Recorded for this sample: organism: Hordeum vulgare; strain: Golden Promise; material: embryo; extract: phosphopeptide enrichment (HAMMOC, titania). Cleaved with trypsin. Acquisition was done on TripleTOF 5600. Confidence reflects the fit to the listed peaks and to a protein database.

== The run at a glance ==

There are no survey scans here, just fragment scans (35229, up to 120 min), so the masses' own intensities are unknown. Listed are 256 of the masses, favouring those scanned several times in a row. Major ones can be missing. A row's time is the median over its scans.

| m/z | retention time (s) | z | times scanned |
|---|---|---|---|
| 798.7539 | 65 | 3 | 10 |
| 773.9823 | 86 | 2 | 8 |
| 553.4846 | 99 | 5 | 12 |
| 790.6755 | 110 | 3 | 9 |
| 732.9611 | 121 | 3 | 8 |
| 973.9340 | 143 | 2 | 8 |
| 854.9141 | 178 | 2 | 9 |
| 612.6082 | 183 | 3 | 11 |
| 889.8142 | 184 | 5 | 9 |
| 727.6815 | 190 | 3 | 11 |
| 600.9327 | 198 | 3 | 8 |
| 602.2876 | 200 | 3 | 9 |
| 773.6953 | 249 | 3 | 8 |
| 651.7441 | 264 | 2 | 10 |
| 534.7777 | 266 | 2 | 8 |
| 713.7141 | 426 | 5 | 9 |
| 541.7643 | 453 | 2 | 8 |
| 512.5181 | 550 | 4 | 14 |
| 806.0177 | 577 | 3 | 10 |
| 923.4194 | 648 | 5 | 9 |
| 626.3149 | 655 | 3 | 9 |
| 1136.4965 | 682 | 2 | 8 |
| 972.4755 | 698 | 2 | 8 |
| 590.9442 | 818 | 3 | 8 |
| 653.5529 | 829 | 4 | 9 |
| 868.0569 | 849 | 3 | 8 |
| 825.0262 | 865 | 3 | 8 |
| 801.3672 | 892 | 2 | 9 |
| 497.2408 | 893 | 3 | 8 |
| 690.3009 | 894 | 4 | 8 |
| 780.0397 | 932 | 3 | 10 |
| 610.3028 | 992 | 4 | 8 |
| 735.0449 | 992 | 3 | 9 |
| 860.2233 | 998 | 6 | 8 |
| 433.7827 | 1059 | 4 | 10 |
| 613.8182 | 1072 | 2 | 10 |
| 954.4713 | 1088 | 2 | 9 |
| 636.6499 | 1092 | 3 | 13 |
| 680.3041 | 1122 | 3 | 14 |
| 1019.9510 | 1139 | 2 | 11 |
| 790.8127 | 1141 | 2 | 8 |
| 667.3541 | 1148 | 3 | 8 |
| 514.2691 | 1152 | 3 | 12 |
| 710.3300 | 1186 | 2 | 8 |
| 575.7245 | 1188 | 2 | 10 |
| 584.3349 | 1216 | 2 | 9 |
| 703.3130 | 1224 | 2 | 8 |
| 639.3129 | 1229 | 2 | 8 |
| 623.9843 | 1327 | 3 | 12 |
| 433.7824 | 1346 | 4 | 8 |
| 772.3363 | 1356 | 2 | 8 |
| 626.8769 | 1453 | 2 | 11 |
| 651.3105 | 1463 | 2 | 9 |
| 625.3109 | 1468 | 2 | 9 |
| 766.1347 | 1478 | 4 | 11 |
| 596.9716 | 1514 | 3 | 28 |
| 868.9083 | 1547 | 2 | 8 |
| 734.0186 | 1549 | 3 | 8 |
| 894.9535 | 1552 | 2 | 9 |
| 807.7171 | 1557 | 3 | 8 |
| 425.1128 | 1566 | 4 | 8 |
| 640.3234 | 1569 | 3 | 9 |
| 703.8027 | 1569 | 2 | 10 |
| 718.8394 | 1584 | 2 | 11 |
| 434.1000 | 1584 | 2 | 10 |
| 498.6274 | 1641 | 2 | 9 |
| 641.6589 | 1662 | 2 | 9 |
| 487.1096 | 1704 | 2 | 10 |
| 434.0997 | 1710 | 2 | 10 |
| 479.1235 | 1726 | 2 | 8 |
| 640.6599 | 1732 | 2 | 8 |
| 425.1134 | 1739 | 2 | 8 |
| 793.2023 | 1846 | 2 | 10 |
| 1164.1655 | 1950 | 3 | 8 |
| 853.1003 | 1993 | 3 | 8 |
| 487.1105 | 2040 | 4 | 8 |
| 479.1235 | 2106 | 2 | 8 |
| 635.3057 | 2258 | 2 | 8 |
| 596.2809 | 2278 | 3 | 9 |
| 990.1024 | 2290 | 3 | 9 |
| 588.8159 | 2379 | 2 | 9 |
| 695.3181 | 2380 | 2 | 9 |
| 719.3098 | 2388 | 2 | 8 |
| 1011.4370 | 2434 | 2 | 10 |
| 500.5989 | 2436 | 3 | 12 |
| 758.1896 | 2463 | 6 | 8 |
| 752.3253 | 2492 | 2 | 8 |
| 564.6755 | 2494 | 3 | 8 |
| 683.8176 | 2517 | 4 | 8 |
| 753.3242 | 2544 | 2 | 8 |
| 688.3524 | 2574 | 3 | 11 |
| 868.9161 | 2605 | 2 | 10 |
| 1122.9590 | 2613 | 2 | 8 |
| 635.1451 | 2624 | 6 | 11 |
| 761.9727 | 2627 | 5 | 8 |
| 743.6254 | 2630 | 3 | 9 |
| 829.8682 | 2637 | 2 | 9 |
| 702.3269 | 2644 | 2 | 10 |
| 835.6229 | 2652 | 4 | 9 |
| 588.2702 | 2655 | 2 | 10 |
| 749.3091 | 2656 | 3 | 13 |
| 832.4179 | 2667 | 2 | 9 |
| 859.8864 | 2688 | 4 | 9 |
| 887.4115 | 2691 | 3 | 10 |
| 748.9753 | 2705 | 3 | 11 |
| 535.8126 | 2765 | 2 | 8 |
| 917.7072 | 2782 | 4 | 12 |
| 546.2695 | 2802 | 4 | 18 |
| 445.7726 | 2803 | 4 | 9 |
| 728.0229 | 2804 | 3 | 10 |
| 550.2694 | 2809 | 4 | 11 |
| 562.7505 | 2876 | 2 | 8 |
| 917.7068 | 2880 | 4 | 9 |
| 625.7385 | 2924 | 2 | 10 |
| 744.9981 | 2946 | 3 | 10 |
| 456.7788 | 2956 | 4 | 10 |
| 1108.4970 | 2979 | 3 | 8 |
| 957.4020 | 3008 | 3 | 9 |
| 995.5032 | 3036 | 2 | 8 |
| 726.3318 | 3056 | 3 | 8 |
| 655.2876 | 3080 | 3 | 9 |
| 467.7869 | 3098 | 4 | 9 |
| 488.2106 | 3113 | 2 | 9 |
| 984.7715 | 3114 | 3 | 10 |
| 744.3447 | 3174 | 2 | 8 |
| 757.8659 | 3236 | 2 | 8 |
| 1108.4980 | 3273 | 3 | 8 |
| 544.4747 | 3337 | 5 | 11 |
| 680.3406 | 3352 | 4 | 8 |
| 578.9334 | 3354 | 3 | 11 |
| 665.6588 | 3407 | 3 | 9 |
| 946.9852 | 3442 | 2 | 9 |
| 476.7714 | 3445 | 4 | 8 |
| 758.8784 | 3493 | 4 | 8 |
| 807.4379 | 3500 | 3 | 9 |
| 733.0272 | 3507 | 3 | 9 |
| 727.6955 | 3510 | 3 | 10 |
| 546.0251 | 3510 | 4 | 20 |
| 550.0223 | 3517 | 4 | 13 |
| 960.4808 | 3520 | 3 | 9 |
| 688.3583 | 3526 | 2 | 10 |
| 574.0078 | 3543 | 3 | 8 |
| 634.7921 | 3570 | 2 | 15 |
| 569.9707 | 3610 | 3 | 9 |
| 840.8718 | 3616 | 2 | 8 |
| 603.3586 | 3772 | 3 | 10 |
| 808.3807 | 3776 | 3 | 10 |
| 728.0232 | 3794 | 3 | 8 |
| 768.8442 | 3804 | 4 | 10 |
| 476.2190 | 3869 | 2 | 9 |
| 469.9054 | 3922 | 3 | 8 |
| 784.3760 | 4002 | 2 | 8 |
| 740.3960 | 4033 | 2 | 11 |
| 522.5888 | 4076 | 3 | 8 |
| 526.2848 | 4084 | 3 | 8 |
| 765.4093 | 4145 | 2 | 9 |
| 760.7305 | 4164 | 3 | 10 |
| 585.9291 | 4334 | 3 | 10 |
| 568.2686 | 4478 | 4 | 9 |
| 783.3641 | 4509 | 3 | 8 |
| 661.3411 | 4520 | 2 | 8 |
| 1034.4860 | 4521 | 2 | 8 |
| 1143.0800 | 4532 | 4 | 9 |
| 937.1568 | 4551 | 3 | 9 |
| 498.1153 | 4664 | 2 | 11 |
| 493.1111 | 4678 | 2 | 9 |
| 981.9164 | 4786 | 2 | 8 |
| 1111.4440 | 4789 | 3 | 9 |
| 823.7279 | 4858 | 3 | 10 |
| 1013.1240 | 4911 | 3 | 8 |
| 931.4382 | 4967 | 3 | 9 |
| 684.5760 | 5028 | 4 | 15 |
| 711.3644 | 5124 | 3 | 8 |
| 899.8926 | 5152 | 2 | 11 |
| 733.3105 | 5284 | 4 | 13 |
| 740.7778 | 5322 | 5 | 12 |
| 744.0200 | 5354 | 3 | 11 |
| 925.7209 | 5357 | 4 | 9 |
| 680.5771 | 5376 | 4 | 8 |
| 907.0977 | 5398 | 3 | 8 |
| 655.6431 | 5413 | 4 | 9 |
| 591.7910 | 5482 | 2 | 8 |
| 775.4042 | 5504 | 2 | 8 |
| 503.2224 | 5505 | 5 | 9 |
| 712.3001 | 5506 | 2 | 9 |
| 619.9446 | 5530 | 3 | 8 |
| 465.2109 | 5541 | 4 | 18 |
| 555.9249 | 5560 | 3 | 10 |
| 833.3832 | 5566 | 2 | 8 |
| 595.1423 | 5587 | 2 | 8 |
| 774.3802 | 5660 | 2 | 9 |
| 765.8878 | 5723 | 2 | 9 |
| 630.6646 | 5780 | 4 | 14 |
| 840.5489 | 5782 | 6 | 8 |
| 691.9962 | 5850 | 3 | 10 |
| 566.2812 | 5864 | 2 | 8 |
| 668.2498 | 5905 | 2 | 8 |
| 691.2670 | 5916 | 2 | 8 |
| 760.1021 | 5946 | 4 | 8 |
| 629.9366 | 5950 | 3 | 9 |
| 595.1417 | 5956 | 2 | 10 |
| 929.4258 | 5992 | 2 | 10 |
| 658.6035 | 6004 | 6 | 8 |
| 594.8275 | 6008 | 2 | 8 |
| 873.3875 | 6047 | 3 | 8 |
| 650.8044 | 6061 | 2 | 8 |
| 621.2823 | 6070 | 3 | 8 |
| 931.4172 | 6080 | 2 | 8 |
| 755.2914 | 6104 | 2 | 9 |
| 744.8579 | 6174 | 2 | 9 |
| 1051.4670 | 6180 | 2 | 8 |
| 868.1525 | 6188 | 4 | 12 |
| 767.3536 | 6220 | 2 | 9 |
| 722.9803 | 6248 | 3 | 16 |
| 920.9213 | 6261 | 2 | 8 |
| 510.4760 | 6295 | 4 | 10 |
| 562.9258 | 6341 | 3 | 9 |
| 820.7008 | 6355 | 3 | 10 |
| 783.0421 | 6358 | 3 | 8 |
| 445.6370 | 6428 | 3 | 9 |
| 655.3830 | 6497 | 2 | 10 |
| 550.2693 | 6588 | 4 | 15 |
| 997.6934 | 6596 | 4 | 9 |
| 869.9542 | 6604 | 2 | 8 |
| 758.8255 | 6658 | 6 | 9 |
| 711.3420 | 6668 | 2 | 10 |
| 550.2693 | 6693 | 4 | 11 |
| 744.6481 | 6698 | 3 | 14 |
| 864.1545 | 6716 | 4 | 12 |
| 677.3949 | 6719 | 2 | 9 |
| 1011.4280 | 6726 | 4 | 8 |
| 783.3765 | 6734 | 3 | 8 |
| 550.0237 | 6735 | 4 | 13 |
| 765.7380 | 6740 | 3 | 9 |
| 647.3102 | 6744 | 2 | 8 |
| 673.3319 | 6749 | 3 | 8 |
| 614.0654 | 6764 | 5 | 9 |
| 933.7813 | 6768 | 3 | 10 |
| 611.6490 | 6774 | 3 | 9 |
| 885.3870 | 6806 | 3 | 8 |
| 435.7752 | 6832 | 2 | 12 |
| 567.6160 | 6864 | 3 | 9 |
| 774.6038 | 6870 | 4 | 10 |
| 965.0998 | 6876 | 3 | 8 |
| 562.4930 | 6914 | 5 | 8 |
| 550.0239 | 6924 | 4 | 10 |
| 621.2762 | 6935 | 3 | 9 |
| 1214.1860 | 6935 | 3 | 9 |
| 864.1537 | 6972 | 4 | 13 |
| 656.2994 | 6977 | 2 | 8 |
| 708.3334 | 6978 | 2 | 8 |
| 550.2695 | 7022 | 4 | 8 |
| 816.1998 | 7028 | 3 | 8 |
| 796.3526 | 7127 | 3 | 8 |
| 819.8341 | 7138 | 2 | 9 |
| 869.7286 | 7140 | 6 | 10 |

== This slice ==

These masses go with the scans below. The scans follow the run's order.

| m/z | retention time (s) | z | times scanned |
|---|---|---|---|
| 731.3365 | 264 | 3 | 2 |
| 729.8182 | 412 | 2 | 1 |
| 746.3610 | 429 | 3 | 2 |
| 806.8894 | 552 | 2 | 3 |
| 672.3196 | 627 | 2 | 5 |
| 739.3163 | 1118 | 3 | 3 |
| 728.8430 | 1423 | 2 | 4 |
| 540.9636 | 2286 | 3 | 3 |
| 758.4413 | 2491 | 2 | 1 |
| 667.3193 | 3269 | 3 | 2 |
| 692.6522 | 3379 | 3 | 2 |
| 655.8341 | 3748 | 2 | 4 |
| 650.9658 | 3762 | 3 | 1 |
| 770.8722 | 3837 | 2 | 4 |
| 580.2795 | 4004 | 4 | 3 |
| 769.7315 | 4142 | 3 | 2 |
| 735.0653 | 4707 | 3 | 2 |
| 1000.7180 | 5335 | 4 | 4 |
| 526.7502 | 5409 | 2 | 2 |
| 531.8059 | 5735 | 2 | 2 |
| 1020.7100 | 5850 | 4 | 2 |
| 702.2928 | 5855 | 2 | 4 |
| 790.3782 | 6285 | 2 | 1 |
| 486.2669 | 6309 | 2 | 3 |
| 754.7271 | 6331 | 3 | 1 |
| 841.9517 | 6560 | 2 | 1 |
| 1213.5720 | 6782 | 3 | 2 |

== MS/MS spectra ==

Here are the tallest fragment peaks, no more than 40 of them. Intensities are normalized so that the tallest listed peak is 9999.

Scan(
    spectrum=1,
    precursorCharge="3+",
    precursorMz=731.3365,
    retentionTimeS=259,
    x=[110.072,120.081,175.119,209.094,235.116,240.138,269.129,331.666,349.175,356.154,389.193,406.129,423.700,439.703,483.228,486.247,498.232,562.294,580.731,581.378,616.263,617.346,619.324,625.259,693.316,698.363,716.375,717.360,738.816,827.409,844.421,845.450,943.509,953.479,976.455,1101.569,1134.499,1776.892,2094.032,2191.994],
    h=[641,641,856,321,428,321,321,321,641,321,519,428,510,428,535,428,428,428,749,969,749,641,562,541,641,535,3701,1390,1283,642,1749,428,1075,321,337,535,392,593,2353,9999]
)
Proposed sequence: DFSRRDS(+79.97)FSAVQPGNVSSR (prob. 80%); or DFS(+79.97)RRDSFSAVQPGNVSSR (prob. 15%)
What each peak is, taking the likeliest candidate:
120.081 → imm(F)
175.119 → y1
331.666 → b5^2+
389.193 → b6^2+
423.700 → b7-H3PO4^2+
562.294 → y5
580.731 → b9-H2O^2+
619.324 → y6
625.259 → b10^2+
698.363 → y7-H2O
716.375 → y7
738.816 → b12^2+
827.409 → y8-NH3
844.421 → y8
943.509 → y9
1101.569 → y11
2191.994 → precursor

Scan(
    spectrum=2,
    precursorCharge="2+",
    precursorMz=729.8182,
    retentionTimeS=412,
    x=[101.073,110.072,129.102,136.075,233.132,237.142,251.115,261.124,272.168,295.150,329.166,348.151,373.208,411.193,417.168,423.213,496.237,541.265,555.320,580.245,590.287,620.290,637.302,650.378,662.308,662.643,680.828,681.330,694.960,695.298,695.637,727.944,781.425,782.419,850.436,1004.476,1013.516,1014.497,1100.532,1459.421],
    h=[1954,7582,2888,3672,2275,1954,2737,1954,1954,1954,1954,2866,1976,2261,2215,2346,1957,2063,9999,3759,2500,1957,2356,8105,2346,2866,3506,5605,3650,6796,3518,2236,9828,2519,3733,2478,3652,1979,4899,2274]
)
Proposed sequence: YPSYS(+79.97)PEPSPVR (prob. 90%)
What each peak is:
136.075 → imm(Y)
233.132 → a2
261.124 → b2
348.151 → b3
555.320 → y5
580.245 → b5-H3PO4
680.828 → precursor-H3PO4^2+
681.330 → precursor-H3PO4^2+ iso1
781.425 → y7
850.436 → y8-H3PO4
1013.516 → y9-H3PO4
1100.532 → y10-H3PO4

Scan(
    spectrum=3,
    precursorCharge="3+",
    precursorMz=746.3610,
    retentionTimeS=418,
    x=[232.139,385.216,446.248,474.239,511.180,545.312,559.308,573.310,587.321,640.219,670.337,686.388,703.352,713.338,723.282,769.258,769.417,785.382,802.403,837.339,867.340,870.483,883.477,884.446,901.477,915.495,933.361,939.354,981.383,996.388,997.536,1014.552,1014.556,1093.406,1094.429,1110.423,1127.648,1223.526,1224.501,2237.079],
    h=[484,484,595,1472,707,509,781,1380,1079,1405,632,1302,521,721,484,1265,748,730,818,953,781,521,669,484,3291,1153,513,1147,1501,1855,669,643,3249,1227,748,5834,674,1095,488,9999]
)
Proposed sequence: VPGYGVITNIINGGLEC(+305.07)GR (prob. 90%)
What each peak is:
232.139 → y2
474.239 → b5
545.312 → a6
573.310 → b6
587.321 → PGYGVI internal
640.219 → y3
686.388 → b7
713.338 → y18^3+
769.258 → y4
769.417 → b8-H2O
883.477 → b9-H2O
884.446 → b9-NH3
901.477 → b9
939.354 → y6
996.388 → y7
997.536 → b10-NH3
1014.556 → b10
1093.406 → y8-NH3
1110.423 → y8
1127.648 → b11
1223.526 → y9
2237.079 → precursor

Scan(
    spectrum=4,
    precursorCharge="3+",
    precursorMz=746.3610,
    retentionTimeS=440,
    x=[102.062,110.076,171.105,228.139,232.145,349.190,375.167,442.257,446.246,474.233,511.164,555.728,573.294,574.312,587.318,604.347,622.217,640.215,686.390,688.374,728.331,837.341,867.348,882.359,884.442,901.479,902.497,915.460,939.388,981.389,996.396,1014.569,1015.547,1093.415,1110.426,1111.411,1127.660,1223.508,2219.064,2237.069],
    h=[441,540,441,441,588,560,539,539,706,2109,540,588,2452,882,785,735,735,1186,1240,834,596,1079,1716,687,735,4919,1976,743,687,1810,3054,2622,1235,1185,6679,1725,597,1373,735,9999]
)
Same precursor as scan 3 and at about the same time. The peaks in common include that scan's b7, b9, b10, b11, y3, y7, y8 and y9.
Proposed sequence: VPGYGVITNIINGGLEC(+305.07)GR (prob. 90%)
What each peak is:
375.167 → PGYG internal
474.233 → b5
555.728 → y8^2+
573.294 → b6
587.318 → PGYGVI internal
640.215 → y3
686.390 → b7
882.359 → y5
884.442 → b9-NH3
901.479 → b9
996.396 → y7
1014.569 → b10
1093.415 → y8-NH3
1110.426 → y8
1127.660 → b11
1223.508 → y9
2237.069 → precursor

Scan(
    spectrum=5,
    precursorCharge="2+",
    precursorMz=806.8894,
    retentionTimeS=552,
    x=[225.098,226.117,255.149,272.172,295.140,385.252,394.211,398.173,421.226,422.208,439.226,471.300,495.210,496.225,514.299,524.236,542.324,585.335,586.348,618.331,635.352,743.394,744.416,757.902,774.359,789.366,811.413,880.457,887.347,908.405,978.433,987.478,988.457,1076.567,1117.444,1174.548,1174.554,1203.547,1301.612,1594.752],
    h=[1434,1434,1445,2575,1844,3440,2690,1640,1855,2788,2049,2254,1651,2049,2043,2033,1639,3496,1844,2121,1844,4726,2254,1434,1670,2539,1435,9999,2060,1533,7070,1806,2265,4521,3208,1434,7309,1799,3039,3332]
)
Proposed sequence: QNPVPVPS(+79.97)GDAPQVK (prob. 90%)
What each peak is:
225.098 → b2-H2O
421.226 → b4-H2O
422.208 → b4-NH3
439.226 → b4
471.300 → y4
542.324 → y5
618.331 → b6-NH3
635.352 → b6
757.902 → precursor-H3PO4^2+
880.457 → y9-H3PO4
978.433 → y9
1076.567 → y11-H3PO4
1174.548 → y11

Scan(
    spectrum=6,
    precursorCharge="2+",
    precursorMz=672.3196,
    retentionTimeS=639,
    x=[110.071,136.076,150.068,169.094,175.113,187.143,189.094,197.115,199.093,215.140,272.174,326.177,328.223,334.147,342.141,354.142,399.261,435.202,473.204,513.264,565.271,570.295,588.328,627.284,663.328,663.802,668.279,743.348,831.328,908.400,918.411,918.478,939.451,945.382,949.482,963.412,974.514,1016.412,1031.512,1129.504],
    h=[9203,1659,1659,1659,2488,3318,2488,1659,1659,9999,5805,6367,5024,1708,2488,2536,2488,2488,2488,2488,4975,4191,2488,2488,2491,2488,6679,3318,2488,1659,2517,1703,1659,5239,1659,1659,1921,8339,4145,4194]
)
Proposed sequence: TLLANYSQT(+79.97)PR (prob. 90%); or TLLANYS(+79.97)QTPR (prob. 5%)
What each peak is, taking the likeliest candidate:
136.076 → imm(Y)
187.143 → a2
215.140 → b2
272.174 → y2
328.223 → b3
399.261 → b4
473.204 → y7^2+
570.295 → y5-H3PO4
663.328 → precursor-H2O^2+
663.802 → precursor-NH3^2+
668.279 → y5
831.328 → y6
945.382 → y7
1016.412 → y8
1031.512 → y9-H3PO4
1129.504 → y9

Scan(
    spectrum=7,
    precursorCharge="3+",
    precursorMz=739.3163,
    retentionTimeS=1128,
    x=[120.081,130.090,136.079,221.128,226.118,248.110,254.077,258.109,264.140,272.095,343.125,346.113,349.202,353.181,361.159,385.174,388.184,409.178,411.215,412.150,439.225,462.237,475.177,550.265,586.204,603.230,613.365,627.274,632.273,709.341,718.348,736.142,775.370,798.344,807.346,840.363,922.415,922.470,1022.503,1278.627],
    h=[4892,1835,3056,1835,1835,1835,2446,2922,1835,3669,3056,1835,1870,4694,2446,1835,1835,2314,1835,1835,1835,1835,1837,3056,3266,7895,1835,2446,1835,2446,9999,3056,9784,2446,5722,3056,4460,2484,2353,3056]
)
Proposed sequence: DSSANQPAS(+79.97)PGTTFGPAGQMSK (prob. 60%); or DSSANQPASPGT(+79.97)TFGPAGQMSK (prob. 15%); or DSSANQPASPGTT(+79.97)FGPAGQMSK (prob. 15%)
What each peak is, taking the likeliest candidate:
120.081 → imm(F)
226.118 → QP internal
343.125 → b4-H2O
388.184 → y8^2+
475.177 → b5
550.265 → y5
586.204 → b6-NH3
603.230 → b6
718.348 → y7
775.370 → y8
798.344 → y16-H2O^2+
807.346 → y16^2+
840.363 → b9-H3PO4
1278.627 → y13

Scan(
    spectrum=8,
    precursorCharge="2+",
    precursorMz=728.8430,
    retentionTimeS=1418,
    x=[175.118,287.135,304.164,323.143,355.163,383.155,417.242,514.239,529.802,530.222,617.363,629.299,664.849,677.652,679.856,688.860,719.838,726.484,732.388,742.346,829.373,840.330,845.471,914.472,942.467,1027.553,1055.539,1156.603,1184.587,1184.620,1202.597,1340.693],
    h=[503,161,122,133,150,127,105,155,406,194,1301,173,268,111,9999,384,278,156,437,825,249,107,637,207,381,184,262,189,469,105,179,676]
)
Proposed sequence: SSGS(+79.97)GRLDSLIER (prob. 55%); or S(+79.97)SGSGRLDSLIER (prob. 25%); or SS(+79.97)GSGRLDSLIER (prob. 20%)
What each peak is, taking the likeliest candidate:
175.118 → y1
287.135 → y2-NH3
304.164 → y2
417.242 → y3
514.239 → b6-H3PO4
529.802 → y9^2+
617.363 → y5
679.856 → precursor-H3PO4^2+
719.838 → precursor-H2O^2+
732.388 → y6
742.346 → b8-H3PO4
829.373 → b9-H3PO4
840.330 → b8
845.471 → y7
942.467 → b10-H3PO4
1055.539 → b11-H3PO4
1184.587 → b12-H3PO4
1184.620 → y11-H3PO4

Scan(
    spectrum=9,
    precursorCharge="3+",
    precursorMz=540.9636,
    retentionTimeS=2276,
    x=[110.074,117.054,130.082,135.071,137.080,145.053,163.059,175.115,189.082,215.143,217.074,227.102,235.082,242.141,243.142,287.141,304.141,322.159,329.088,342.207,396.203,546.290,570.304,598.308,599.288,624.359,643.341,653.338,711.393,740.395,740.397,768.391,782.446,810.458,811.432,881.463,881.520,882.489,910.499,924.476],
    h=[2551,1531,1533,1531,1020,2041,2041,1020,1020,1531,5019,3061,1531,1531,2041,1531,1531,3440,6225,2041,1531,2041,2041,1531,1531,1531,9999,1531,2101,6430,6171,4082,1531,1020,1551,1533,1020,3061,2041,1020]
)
Proposed sequence: LPSHYLVAPPEIER (prob. 90%)
What each peak is:
110.074 → imm(H)
546.290 → y4
570.304 → a5
598.308 → b5
643.341 → y5
711.393 → b6
740.395 → y6
810.458 → b7
811.432 → y7
910.499 → y8

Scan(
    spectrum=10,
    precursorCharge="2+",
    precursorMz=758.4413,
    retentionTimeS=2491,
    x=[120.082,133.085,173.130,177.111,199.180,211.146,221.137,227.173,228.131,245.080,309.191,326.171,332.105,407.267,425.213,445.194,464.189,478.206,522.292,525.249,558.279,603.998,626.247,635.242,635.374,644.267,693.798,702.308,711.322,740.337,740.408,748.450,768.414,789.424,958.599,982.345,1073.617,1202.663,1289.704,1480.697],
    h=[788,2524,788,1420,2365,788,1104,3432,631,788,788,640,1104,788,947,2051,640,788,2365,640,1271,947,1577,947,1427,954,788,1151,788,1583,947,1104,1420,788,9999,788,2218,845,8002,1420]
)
Proposed sequence: LLSEDPLLIDFLK (prob. 45%); or ILSEDPLLIDFLK (prob. 45%)
What each peak is, taking the likeliest candidate:
120.082 → imm(F)
199.180 → a2
211.146 → PL internal
227.173 → b2
326.171 → DPL internal
407.267 → y3
445.194 → LSED internal
522.292 → y4
558.279 → b5
635.374 → y5
748.450 → y6
768.414 → b7
958.599 → y8
1073.617 → y9
1202.663 → y10
1289.704 → y11

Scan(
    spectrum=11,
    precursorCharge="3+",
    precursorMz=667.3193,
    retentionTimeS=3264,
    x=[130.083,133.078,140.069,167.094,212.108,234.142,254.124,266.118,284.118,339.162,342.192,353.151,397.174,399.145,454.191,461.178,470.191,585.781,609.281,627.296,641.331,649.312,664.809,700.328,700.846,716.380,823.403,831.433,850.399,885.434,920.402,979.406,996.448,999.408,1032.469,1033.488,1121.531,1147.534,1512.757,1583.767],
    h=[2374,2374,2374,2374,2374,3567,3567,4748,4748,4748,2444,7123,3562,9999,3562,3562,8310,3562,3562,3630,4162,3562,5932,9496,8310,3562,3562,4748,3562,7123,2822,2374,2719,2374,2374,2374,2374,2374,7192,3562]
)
Proposed sequence: ETADAIASAHTTFYTWSK (prob. 90%)
What each peak is:
130.083 → y1-NH3
234.142 → y2
284.118 → b3-H2O
399.145 → b4-H2O
585.781 → y9^2+
664.809 → y11^2+
700.328 → y12^2+
1033.488 → y8
1583.767 → y14

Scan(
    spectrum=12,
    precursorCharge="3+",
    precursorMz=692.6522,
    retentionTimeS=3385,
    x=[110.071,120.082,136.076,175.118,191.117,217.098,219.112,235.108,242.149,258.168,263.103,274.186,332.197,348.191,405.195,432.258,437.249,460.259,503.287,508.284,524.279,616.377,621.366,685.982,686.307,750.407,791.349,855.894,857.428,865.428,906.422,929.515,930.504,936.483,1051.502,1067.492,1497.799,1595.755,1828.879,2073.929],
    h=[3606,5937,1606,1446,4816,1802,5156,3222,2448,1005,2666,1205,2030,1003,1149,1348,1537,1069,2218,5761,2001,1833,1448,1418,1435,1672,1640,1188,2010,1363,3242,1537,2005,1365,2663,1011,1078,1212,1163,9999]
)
Proposed sequence: AFLQPS(+79.97)HYDADEIAYVR selected as M+1 (prob. 90%); or AFLQPSHY(+79.97)DADEIAYVR selected as M+1 (prob. 5%)
What each peak is, taking the likeliest candidate:
110.071 → imm(H)
120.082 → imm(F)
136.076 → imm(Y)
175.118 → y1
191.117 → a2
219.112 → b2
235.108 → AY internal
242.149 → LQ internal
274.186 → y2
332.197 → b3
348.191 → IAY internal
432.258 → a4
437.249 → y3
460.259 → b4
508.284 → y4
621.366 → y5
686.307 → precursor-H2O^3+
750.407 → y6
865.428 → y7
936.483 → y8
1051.502 → y9

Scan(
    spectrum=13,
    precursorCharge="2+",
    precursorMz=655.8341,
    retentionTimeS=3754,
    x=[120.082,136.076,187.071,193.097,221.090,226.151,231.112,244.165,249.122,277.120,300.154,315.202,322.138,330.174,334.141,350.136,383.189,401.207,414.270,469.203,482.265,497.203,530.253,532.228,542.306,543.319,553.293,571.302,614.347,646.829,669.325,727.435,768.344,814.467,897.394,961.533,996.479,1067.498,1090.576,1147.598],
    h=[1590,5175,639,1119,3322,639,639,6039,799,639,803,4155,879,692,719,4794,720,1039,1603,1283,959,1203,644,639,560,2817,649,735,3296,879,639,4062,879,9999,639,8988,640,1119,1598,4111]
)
Proposed sequence: YGEFSLAEVAPK (prob. 99%)
What each peak is:
120.082 → imm(F)
136.076 → imm(Y)
187.071 → GE internal
193.097 → a2
221.090 → b2
244.165 → y2
249.122 → EF-CO internal
277.120 → EF internal
300.154 → AEV internal
315.202 → y3
322.138 → a3
334.141 → GEF internal
350.136 → b3
414.270 → y4
497.203 → b4
543.319 → y5
614.347 → y6
646.829 → precursor-H2O^2+
727.435 → y7
768.344 → b7
814.467 → y8
897.394 → b8
961.533 → y9
996.479 → b9
1067.498 → b10
1090.576 → y10
1147.598 → y11

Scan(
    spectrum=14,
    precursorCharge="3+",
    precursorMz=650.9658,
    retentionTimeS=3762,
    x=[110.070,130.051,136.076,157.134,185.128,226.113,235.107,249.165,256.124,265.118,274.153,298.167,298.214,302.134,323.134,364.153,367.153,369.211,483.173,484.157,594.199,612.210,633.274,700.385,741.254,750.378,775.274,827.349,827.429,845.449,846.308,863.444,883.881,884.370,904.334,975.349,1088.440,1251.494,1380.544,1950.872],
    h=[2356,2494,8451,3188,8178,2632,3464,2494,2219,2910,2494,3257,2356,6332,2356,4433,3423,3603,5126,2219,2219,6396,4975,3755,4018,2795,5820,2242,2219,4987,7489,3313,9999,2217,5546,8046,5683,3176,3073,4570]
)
Proposed sequence: IALTTAEYLAYEC(+305.07)GK (prob. 85%)
What each peak is:
136.076 → imm(Y)
157.134 → a2
185.128 → b2
235.107 → AY internal
298.214 → b3
302.134 → TAE internal
364.153 → AEY internal
594.199 → y3-H2O
612.210 → y3
700.385 → b7
741.254 → y4
827.349 → y12^2+
845.449 → b8-H2O
863.444 → b8
883.881 → y13^2+
904.334 → y5
975.349 → y6
1088.440 → y7
1251.494 → y8
1380.544 → y9
1950.872 → precursor

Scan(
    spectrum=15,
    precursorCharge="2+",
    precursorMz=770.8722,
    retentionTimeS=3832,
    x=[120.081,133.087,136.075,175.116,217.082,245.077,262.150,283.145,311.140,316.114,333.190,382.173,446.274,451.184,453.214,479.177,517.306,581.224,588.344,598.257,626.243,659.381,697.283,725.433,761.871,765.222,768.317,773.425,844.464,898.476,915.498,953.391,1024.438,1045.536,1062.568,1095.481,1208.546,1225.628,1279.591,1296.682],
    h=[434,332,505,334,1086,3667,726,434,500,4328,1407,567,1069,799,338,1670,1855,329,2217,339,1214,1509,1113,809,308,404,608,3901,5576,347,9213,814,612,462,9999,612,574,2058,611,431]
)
Proposed sequence: DEAYFAANAAALASR (prob. 99%)
What each peak is:
120.081 → imm(F)
136.075 → imm(Y)
175.116 → y1
217.082 → a2
245.077 → b2
262.150 → y2
283.145 → YF-CO internal
311.140 → YF internal
316.114 → b3
333.190 → y3
382.173 → AYF internal
446.274 → y4
451.184 → a4
453.214 → AYFA internal
479.177 → b4
517.306 → y5
588.344 → y6
626.243 → b5
659.381 → y7
697.283 → b6
761.871 → precursor-H2O^2+
768.317 → b7
773.425 → y8
844.464 → y9
898.476 → y10-NH3
915.498 → y10
953.391 → b9
1024.438 → b10
1045.536 → y11-NH3
1062.568 → y11
1095.481 → b11
1208.546 → b12
1225.628 → y12
1279.591 → b13
1296.682 → y13

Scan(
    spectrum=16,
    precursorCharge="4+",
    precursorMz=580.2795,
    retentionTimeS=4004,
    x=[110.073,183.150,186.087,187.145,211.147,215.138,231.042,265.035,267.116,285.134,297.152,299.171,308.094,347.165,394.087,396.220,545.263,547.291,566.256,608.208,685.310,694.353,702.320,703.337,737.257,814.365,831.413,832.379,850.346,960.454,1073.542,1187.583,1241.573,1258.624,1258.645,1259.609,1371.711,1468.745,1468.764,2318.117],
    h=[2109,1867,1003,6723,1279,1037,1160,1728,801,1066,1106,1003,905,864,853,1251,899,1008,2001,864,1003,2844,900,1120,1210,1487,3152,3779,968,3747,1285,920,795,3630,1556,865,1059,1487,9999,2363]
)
Proposed sequence: TLNC(+305.07)LPIANIEHFREDK (prob. 85%)
What each peak is:
110.073 → imm(H)
186.087 → AN internal
187.145 → a2
215.138 → b2
285.134 → HF internal
299.171 → IAN internal
547.291 → y4
694.353 → y5
737.257 → b4
831.413 → y6
850.346 → b5
960.454 → y7
1073.542 → y8
1187.583 → y9
1258.624 → y10
1371.711 → y11
1468.745 → y12

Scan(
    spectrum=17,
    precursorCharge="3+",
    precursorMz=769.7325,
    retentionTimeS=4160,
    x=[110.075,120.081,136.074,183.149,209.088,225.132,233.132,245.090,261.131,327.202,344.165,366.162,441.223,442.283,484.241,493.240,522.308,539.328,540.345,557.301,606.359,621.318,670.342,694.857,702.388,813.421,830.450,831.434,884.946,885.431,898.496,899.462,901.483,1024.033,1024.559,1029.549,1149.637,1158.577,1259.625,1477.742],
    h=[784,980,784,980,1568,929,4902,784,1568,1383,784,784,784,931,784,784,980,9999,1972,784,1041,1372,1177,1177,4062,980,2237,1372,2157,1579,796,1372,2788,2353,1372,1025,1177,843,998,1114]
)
Proposed sequence: M(+15.99)IPTKPM(+15.99)VVETFAQYPPLGR (prob. 90%)
What each peak is:
120.081 → imm(F)
136.074 → imm(Y)
233.132 → a2
261.131 → b2
327.202 → PTK internal
344.165 → PM(+15.99)V internal
441.223 → b4-H2O
442.283 → y4
522.308 → y5-NH3
539.328 → y5
621.318 → b11-H2O^2+
694.857 → b12-H2O^2+
702.388 → y6
813.421 → y7-NH3
830.450 → y7
884.946 → b15^2+
901.483 → y8
1024.033 → y18^2+
1029.549 → b9
1158.577 → b10
1259.625 → b11
1477.742 → b13

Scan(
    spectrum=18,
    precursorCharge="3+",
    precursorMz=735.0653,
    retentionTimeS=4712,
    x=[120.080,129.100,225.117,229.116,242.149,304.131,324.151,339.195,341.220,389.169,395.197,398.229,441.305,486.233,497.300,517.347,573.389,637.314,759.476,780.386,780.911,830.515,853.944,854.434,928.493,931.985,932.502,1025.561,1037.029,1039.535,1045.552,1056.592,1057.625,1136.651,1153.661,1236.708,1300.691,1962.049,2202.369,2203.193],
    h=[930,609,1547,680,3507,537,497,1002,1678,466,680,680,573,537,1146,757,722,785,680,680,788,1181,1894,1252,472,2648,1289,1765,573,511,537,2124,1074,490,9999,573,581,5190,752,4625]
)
Proposed sequence: IQVGVFSATM(+15.99)PPEALEITRK (prob. 99%)
What each peak is:
120.080 → imm(F)
242.149 → b2
341.220 → b3
497.300 → b5
517.347 → y4
759.476 → y6
830.515 → y7
853.944 → y15^2+
931.985 → y17^2+
1037.029 → y19-NH3^2+
1045.552 → y19^2+
1056.592 → y9
1136.651 → y10-NH3
1153.661 → y10
1300.691 → y11
1962.049 → y18
2203.193 → precursor

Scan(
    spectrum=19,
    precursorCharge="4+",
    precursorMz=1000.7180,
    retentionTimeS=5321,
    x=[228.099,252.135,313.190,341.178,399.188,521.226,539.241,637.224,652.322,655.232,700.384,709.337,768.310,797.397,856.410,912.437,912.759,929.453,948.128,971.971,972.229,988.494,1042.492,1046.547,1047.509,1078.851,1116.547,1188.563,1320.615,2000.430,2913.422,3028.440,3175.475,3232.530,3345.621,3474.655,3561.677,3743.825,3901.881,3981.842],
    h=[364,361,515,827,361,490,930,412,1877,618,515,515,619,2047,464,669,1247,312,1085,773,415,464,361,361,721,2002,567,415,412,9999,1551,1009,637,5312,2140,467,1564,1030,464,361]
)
Proposed sequence: AS(+79.97)SLSELGFDAGGASSGFFRPVADGC(+57.02)PATPTSSAVPHRR (prob. 45%); or ASS(+79.97)LSELGFDAGGASSGFFRPVADGC(+57.02)PATPTSSAVPHRR (prob. 40%)
What each peak is, taking the likeliest candidate:
228.099 → b3-H3PO4
341.178 → b4-H3PO4
637.224 → b6-H2O
655.232 → b6
768.310 → b7
797.397 → y15^2+
948.128 → y28^3+
988.494 → y19^2+
2000.430 → precursor^2+
2913.422 → y29
3028.440 → y30
3175.475 → y31
3232.530 → y32
3345.621 → y33
3474.655 → y34
3561.677 → y35
3743.825 → y37-H2O

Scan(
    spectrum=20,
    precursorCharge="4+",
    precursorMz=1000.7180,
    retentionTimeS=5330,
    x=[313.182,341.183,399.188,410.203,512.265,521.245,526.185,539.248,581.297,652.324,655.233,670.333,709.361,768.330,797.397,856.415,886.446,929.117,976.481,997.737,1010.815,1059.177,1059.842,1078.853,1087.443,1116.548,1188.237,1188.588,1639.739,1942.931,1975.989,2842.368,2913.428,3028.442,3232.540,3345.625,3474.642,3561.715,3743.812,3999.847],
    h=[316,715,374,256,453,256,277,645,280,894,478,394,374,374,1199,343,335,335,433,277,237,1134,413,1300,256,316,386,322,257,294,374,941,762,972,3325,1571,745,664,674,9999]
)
Proposed sequence: AS(+79.97)SLSELGFDAGGASSGFFRPVADGC(+57.02)PATPTSSAVPHRR (prob. 40%); or ASS(+79.97)LSELGFDAGGASSGFFRPVADGC(+57.02)PATPTSSAVPHRR (prob. 40%); or ASSLS(+79.97)ELGFDAGGASSGFFRPVADGC(+57.02)PATPTSSAVPHRR (prob. 5%)
What each peak is, taking the likeliest candidate:
341.183 → b4-H3PO4
526.185 → b5
655.233 → b6
670.333 → b7-H3PO4
768.330 → b7
797.397 → y15^2+
886.446 → y25^3+
929.117 → y27^3+
1059.177 → y31^3+
1087.443 → b10
1975.989 → y19
2842.368 → y28
2913.428 → y29
3028.442 → y30
3232.540 → y32
3345.625 → y33
3474.642 → y34
3561.715 → y35
3743.812 → y37-H2O
3999.847 → precursor

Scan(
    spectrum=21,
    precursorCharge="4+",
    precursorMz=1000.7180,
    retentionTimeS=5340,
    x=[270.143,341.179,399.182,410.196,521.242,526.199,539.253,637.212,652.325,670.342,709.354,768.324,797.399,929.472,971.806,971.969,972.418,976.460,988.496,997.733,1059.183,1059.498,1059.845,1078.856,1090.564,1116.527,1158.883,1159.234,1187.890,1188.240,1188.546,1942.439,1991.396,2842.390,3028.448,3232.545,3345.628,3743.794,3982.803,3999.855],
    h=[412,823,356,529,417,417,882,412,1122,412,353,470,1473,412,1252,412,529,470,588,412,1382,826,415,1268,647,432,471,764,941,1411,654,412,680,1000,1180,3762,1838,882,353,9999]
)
Proposed sequence: ASS(+79.97)LSELGFDAGGASSGFFRPVADGC(+57.02)PATPTSSAVPHRR (prob. 35%); or AS(+79.97)SLSELGFDAGGASSGFFRPVADGC(+57.02)PATPTSSAVPHRR (prob. 35%); or ASSLS(+79.97)ELGFDAGGASSGFFRPVADGC(+57.02)PATPTSSAVPHRR (prob. 20%)
What each peak is, taking the likeliest candidate:
270.143 → PAT internal
341.179 → b4-H3PO4
526.199 → b5
637.212 → b6-H2O
670.342 → b7-H3PO4
768.324 → b7
797.399 → y15^2+
971.806 → y29^3+
972.418 → b9
988.496 → y19^2+
1059.183 → y31^3+
1090.564 → y10-NH3
1158.883 → y34^3+
1187.890 → y35^3+
2842.390 → y28
3028.448 → y30
3232.545 → y32
3345.628 → y33
3743.794 → y37-H3PO4
3999.855 → precursor

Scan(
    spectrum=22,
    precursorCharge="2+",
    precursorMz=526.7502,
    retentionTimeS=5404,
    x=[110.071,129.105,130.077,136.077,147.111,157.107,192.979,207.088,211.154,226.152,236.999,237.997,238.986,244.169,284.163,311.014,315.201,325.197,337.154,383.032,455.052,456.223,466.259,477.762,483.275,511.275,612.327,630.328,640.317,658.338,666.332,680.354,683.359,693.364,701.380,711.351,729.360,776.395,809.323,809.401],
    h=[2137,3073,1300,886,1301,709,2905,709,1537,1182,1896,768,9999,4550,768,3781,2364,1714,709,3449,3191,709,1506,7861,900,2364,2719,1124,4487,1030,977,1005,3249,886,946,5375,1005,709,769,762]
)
Proposed sequence: RVS(+79.97)WEAPK (prob. 99%)
What each peak is:
147.111 → y1
244.169 → y2
315.201 → y3
325.197 → b3-H3PO4
477.762 → precursor-H3PO4^2+
511.275 → b4-H3PO4
630.328 → y5
640.317 → b5-H3PO4
711.351 → b6-H3PO4
809.323 → b6

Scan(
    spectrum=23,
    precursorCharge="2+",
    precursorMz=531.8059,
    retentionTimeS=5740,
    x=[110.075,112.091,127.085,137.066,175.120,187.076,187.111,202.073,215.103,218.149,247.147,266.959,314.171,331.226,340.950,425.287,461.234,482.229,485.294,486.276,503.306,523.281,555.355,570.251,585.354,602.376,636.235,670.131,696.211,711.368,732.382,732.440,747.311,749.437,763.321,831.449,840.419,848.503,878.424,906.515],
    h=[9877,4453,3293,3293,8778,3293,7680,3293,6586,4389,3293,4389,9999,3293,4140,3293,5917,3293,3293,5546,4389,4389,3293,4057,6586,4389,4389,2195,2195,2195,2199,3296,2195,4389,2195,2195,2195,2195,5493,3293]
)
Proposed sequence: DVVFVATRR (prob. 99%)
What each peak is:
175.120 → y1
187.111 → a2
215.103 → b2
314.171 → b3
331.226 → y2
461.234 → b4
485.294 → y4-H2O
486.276 → y4-NH3
503.306 → y4
585.354 → y5-NH3
602.376 → y5
732.382 → b7
749.437 → y6
848.503 → y7

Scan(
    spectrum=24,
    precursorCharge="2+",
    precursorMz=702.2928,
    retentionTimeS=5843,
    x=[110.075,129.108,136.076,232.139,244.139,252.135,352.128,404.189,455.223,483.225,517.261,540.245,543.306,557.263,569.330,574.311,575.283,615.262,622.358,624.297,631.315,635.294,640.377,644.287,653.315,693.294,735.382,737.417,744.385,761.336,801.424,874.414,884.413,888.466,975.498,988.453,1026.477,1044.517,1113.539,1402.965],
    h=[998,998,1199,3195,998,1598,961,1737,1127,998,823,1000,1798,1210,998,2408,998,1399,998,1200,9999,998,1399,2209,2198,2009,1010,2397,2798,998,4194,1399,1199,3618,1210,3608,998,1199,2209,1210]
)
Proposed sequence: SSSS(+79.97)SSGLGGIGDGR (prob. 60%); or S(+79.97)SSSSSGLGGIGDGR (prob. 15%); or SS(+79.97)SSSSGLGGIGDGR (prob. 10%); or SSS(+79.97)SSSGLGGIGDGR (prob. 10%)
What each peak is, taking the likeliest candidate:
232.139 → y2
404.189 → y4
557.263 → y6-NH3
615.262 → y13^2+
631.315 → y7
653.315 → precursor-H3PO4^2+
693.294 → precursor-H2O^2+
801.424 → y9
888.466 → y10
975.498 → y11
1044.517 → y12-H3PO4

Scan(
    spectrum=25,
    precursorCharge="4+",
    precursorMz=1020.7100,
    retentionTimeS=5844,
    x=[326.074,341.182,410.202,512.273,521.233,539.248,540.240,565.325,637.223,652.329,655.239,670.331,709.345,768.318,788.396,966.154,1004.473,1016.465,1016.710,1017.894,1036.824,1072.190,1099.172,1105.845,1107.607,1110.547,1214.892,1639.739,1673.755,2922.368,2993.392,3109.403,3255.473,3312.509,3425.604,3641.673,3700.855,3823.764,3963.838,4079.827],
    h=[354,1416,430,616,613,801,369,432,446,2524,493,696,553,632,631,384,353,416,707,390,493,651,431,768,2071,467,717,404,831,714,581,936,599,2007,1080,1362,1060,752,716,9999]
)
Proposed sequence: AS(+79.97)SLSELGFDAGGASSGFFRPVADGC(+57.02)PAT(+79.97)PTSSAVPHRR (prob. 45%); or ASS(+79.97)LSELGFDAGGASSGFFRPVADGC(+57.02)PAT(+79.97)PTSSAVPHRR (prob. 35%)
What each peak is, taking the likeliest candidate:
326.074 → b3
341.182 → b4-H3PO4
565.325 → y4
637.223 → b6-H2O
655.239 → b6
670.331 → b7-H3PO4
768.318 → b7
788.396 → y15-H3PO4^2+
1016.465 → precursor-NH3^4+
1016.710 → precursor-NH3^4+ iso1
1036.824 → y30^3+
1107.607 → y10
1673.755 → y15
2922.368 → y28
2993.392 → y29
3255.473 → y31
3312.509 → y32
3425.604 → y33
3641.673 → y35
3823.764 → y37-H2O
4079.827 → precursor

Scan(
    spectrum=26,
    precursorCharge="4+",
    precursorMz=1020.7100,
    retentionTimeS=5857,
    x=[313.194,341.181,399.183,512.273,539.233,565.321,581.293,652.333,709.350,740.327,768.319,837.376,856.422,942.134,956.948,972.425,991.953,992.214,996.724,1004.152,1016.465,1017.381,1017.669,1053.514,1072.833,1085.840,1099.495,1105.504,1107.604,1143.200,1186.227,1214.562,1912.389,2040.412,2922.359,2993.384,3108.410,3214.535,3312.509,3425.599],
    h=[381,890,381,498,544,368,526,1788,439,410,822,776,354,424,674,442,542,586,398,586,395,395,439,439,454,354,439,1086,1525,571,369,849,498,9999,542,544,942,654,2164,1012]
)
Proposed sequence: ASS(+79.97)LSELGFDAGGASSGFFRPVADGC(+57.02)PAT(+79.97)PTSSAVPHRR (prob. 35%); or ASSLS(+79.97)ELGFDAGGASSGFFRPVADGC(+57.02)PAT(+79.97)PTSSAVPHRR (prob. 25%); or AS(+79.97)SLSELGFDAGGASSGFFRPVADGC(+57.02)PAT(+79.97)PTSSAVPHRR (prob. 10%)
What each peak is, taking the likeliest candidate:
341.181 → b4-H3PO4
740.327 → a7
768.319 → b7
837.376 → y15^2+
1016.465 → precursor-NH3^4+
1085.840 → y31^3+
1107.604 → y10
1214.562 → y35^3+
1912.389 → y37-H3PO4^2+
2040.412 → precursor^2+
2922.359 → y28
2993.384 → y29
3108.410 → y30
3214.535 → y32-H3PO4
3312.509 → y32
3425.599 → y33

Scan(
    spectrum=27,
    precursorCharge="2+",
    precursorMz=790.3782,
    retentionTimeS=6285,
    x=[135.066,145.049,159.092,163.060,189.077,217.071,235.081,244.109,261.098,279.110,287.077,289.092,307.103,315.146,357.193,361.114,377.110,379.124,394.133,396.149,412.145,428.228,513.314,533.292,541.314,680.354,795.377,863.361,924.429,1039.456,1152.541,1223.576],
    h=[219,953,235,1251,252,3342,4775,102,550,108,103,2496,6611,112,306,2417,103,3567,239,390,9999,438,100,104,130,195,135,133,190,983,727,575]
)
Proposed sequence: LGWAIDEDFGSIEK (prob. 90%)
What each peak is:
159.092 → imm(W)
357.193 → b3
428.228 → b4
513.314 → a5
533.292 → y5
541.314 → b5
680.354 → y6
924.429 → y8
1039.456 → y9
1152.541 → y10
1223.576 → y11

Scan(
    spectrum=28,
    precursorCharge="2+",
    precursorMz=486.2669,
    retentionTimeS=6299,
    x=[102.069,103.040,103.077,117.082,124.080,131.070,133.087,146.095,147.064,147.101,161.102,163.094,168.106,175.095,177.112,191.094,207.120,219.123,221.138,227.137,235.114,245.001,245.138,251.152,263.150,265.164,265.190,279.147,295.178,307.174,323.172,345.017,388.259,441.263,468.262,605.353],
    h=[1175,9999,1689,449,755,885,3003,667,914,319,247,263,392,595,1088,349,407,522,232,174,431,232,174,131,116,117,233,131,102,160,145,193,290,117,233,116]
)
Proposed sequence: no reliable match

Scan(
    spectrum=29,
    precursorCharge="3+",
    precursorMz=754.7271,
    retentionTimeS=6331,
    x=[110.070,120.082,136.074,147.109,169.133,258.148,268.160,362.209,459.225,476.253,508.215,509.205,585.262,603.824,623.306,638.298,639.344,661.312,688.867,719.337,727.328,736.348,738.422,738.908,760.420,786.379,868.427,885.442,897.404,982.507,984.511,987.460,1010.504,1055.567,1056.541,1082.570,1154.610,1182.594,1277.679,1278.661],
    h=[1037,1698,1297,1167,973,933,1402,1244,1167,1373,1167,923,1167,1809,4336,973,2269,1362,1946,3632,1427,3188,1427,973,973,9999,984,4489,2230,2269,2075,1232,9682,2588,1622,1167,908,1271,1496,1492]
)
Proposed sequence: AFAGNHELGLPVAVVYFNSQK selected as M+1 (prob. 99%)
What each peak is:
110.070 → imm(H)
120.082 → imm(F)
136.074 → imm(Y)
258.148 → y2-NH3
362.209 → y3
459.225 → y4-NH3
476.253 → y4
603.824 → b12^2+
623.306 → y5
639.344 → b13^2+
688.867 → b14^2+
727.328 → b7
786.379 → y6
868.427 → y7-NH3
885.442 → y7
897.404 → b9
982.507 → a10
984.511 → y8
1010.504 → b10
1055.567 → y9
1154.610 → y10
1277.679 → b13

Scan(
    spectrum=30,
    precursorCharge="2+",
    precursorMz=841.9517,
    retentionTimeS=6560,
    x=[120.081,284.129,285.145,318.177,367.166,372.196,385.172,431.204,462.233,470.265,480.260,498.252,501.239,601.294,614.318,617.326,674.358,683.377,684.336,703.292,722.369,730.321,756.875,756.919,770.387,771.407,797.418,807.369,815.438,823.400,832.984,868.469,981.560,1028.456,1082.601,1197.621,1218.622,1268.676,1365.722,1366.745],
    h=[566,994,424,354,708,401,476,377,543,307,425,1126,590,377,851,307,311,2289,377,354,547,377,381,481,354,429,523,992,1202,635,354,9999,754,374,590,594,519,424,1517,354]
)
Proposed sequence: GIFPADTIPPLVEADK (prob. 90%)
What each peak is:
120.081 → imm(F)
318.177 → b3
385.172 → PADT internal
498.252 → PADTI internal
601.294 → b6
674.358 → y13-H2O^2+
683.377 → y13^2+
684.336 → b7-H2O
797.418 → b8-H2O
815.438 → b8
868.469 → y8
981.560 → y9
1082.601 → y10
1197.621 → y11
1268.676 → y12
1365.722 → y13

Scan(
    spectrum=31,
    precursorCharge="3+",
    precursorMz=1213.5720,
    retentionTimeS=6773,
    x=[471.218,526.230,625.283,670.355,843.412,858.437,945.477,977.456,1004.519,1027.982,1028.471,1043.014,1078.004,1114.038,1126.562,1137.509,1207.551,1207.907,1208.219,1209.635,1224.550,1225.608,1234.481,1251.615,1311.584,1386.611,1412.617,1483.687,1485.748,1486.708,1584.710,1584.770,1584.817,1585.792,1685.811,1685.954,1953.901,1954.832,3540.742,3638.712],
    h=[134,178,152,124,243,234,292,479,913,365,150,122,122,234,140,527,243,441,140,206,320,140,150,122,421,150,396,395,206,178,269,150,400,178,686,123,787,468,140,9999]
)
Proposed sequence: KPTNSAATSSPEQSVVTPTNSAATSSPEQSAVT(+79.97)PTK (prob. 75%); or KPTNSAATSSPEQSVVTPTNSAATSSPEQSAVTPT(+79.97)K (prob. 15%)
What each peak is, taking the likeliest candidate:
526.230 → y4
625.283 → y5
670.355 → b7
843.412 → b17^2+
858.437 → b9
945.477 → b10
977.456 → y19^2+
1027.982 → y20^2+
1043.014 → b21^2+
1114.038 → b23^2+
1126.562 → y11-H3PO4
1137.509 → y10
1207.551 → precursor-H2O^3+
1207.907 → precursor-NH3^3+
1224.550 → y11
1251.615 → b26^2+
1311.584 → y12
1412.617 → y13
1483.687 → y14
1485.748 → b15
1584.770 → b16
1685.811 → b17
1953.901 → y19
3638.712 → precursor

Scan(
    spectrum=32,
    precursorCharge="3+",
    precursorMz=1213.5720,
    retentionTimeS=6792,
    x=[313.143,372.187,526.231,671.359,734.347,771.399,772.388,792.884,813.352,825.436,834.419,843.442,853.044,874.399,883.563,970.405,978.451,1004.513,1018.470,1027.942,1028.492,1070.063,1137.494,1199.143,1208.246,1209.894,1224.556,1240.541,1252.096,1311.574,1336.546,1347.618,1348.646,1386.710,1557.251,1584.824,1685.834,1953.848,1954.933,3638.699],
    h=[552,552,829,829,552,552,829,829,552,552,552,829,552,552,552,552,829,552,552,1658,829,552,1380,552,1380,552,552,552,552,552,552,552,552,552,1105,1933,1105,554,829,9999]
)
Proposed sequence: KPTNSAATSSPEQSVVTPTNSAATSSPEQSAVT(+79.97)PTK (prob. 45%); or KPTNSAATSSPEQSVVTPTNSAATSSPEQSAVTPT(+79.97)K (prob. 10%)
What each peak is, taking the likeliest candidate:
526.231 → y4
734.347 → b15-H2O^2+
771.399 → b8
772.388 → y16-H3PO4^2+
792.884 → b16^2+
834.419 → b17-H2O^2+
1224.556 → y11
1311.574 → y12
1347.618 → y26^2+
1557.251 → b32^2+
1685.834 → b17
1953.848 → y19
3638.699 → precursor

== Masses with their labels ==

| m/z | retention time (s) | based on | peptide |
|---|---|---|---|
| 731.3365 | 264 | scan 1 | DFSRRDS(+79.97)FSAVQPGNVSSR (site uncertain) |
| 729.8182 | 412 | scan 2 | YPSYS(+79.97)PEPSPVR |
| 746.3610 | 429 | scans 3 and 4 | VPGYGVITNIINGGLEC(+305.07)GR |
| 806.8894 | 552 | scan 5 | QNPVPVPS(+79.97)GDAPQVK |
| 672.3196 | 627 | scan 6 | TLLANYSQT(+79.97)PR (site uncertain) |
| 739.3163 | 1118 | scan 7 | DSSANQPAS(+79.97)PGTTFGPAGQMSK (site uncertain) |
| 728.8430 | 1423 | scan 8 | SSGS(+79.97)GRLDSLIER (site uncertain) |
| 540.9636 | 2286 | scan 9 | LPSHYLVAPPEIER |
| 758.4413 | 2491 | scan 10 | LLSEDPLLIDFLK (I or L uncertain) |
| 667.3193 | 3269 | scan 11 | ETADAIASAHTTFYTWSK |
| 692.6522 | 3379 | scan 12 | AFLQPS(+79.97)HYDADEIAYVR selected as M+1 (site uncertain) |
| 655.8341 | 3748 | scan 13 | YGEFSLAEVAPK |
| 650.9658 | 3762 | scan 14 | IALTTAEYLAYEC(+305.07)GK |
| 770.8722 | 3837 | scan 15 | DEAYFAANAAALASR |
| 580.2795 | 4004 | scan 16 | TLNC(+305.07)LPIANIEHFREDK |
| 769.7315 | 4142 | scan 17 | M(+15.99)IPTKPM(+15.99)VVETFAQYPPLGR |
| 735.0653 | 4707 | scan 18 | IQVGVFSATM(+15.99)PPEALEITRK |
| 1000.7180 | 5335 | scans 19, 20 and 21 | AS(+79.97)SLSELGFDAGGASSGFFRPVADGC(+57.02)PATPTSSAVPHRR (site uncertain) |
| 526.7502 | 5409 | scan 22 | RVS(+79.97)WEAPK |
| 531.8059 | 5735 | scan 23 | DVVFVATRR |
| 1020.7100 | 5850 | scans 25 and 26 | AS(+79.97)SLSELGFDAGGASSGFFRPVADGC(+57.02)PAT(+79.97)PTSSAVPHRR (only a guess) |
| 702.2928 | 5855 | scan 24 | SSSS(+79.97)SSGLGGIGDGR (site uncertain) |
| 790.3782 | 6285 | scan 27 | LGWAIDEDFGSIEK |
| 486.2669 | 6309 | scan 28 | unknown |
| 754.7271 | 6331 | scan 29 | AFAGNHELGLPVAVVYFNSQK selected as M+1 |
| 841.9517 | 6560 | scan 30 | GIFPADTIPPLVEADK |
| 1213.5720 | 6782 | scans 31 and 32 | KPTNSAATSSPEQSVVTPTNSAATSSPEQSAVT(+79.97)PTK (site uncertain) |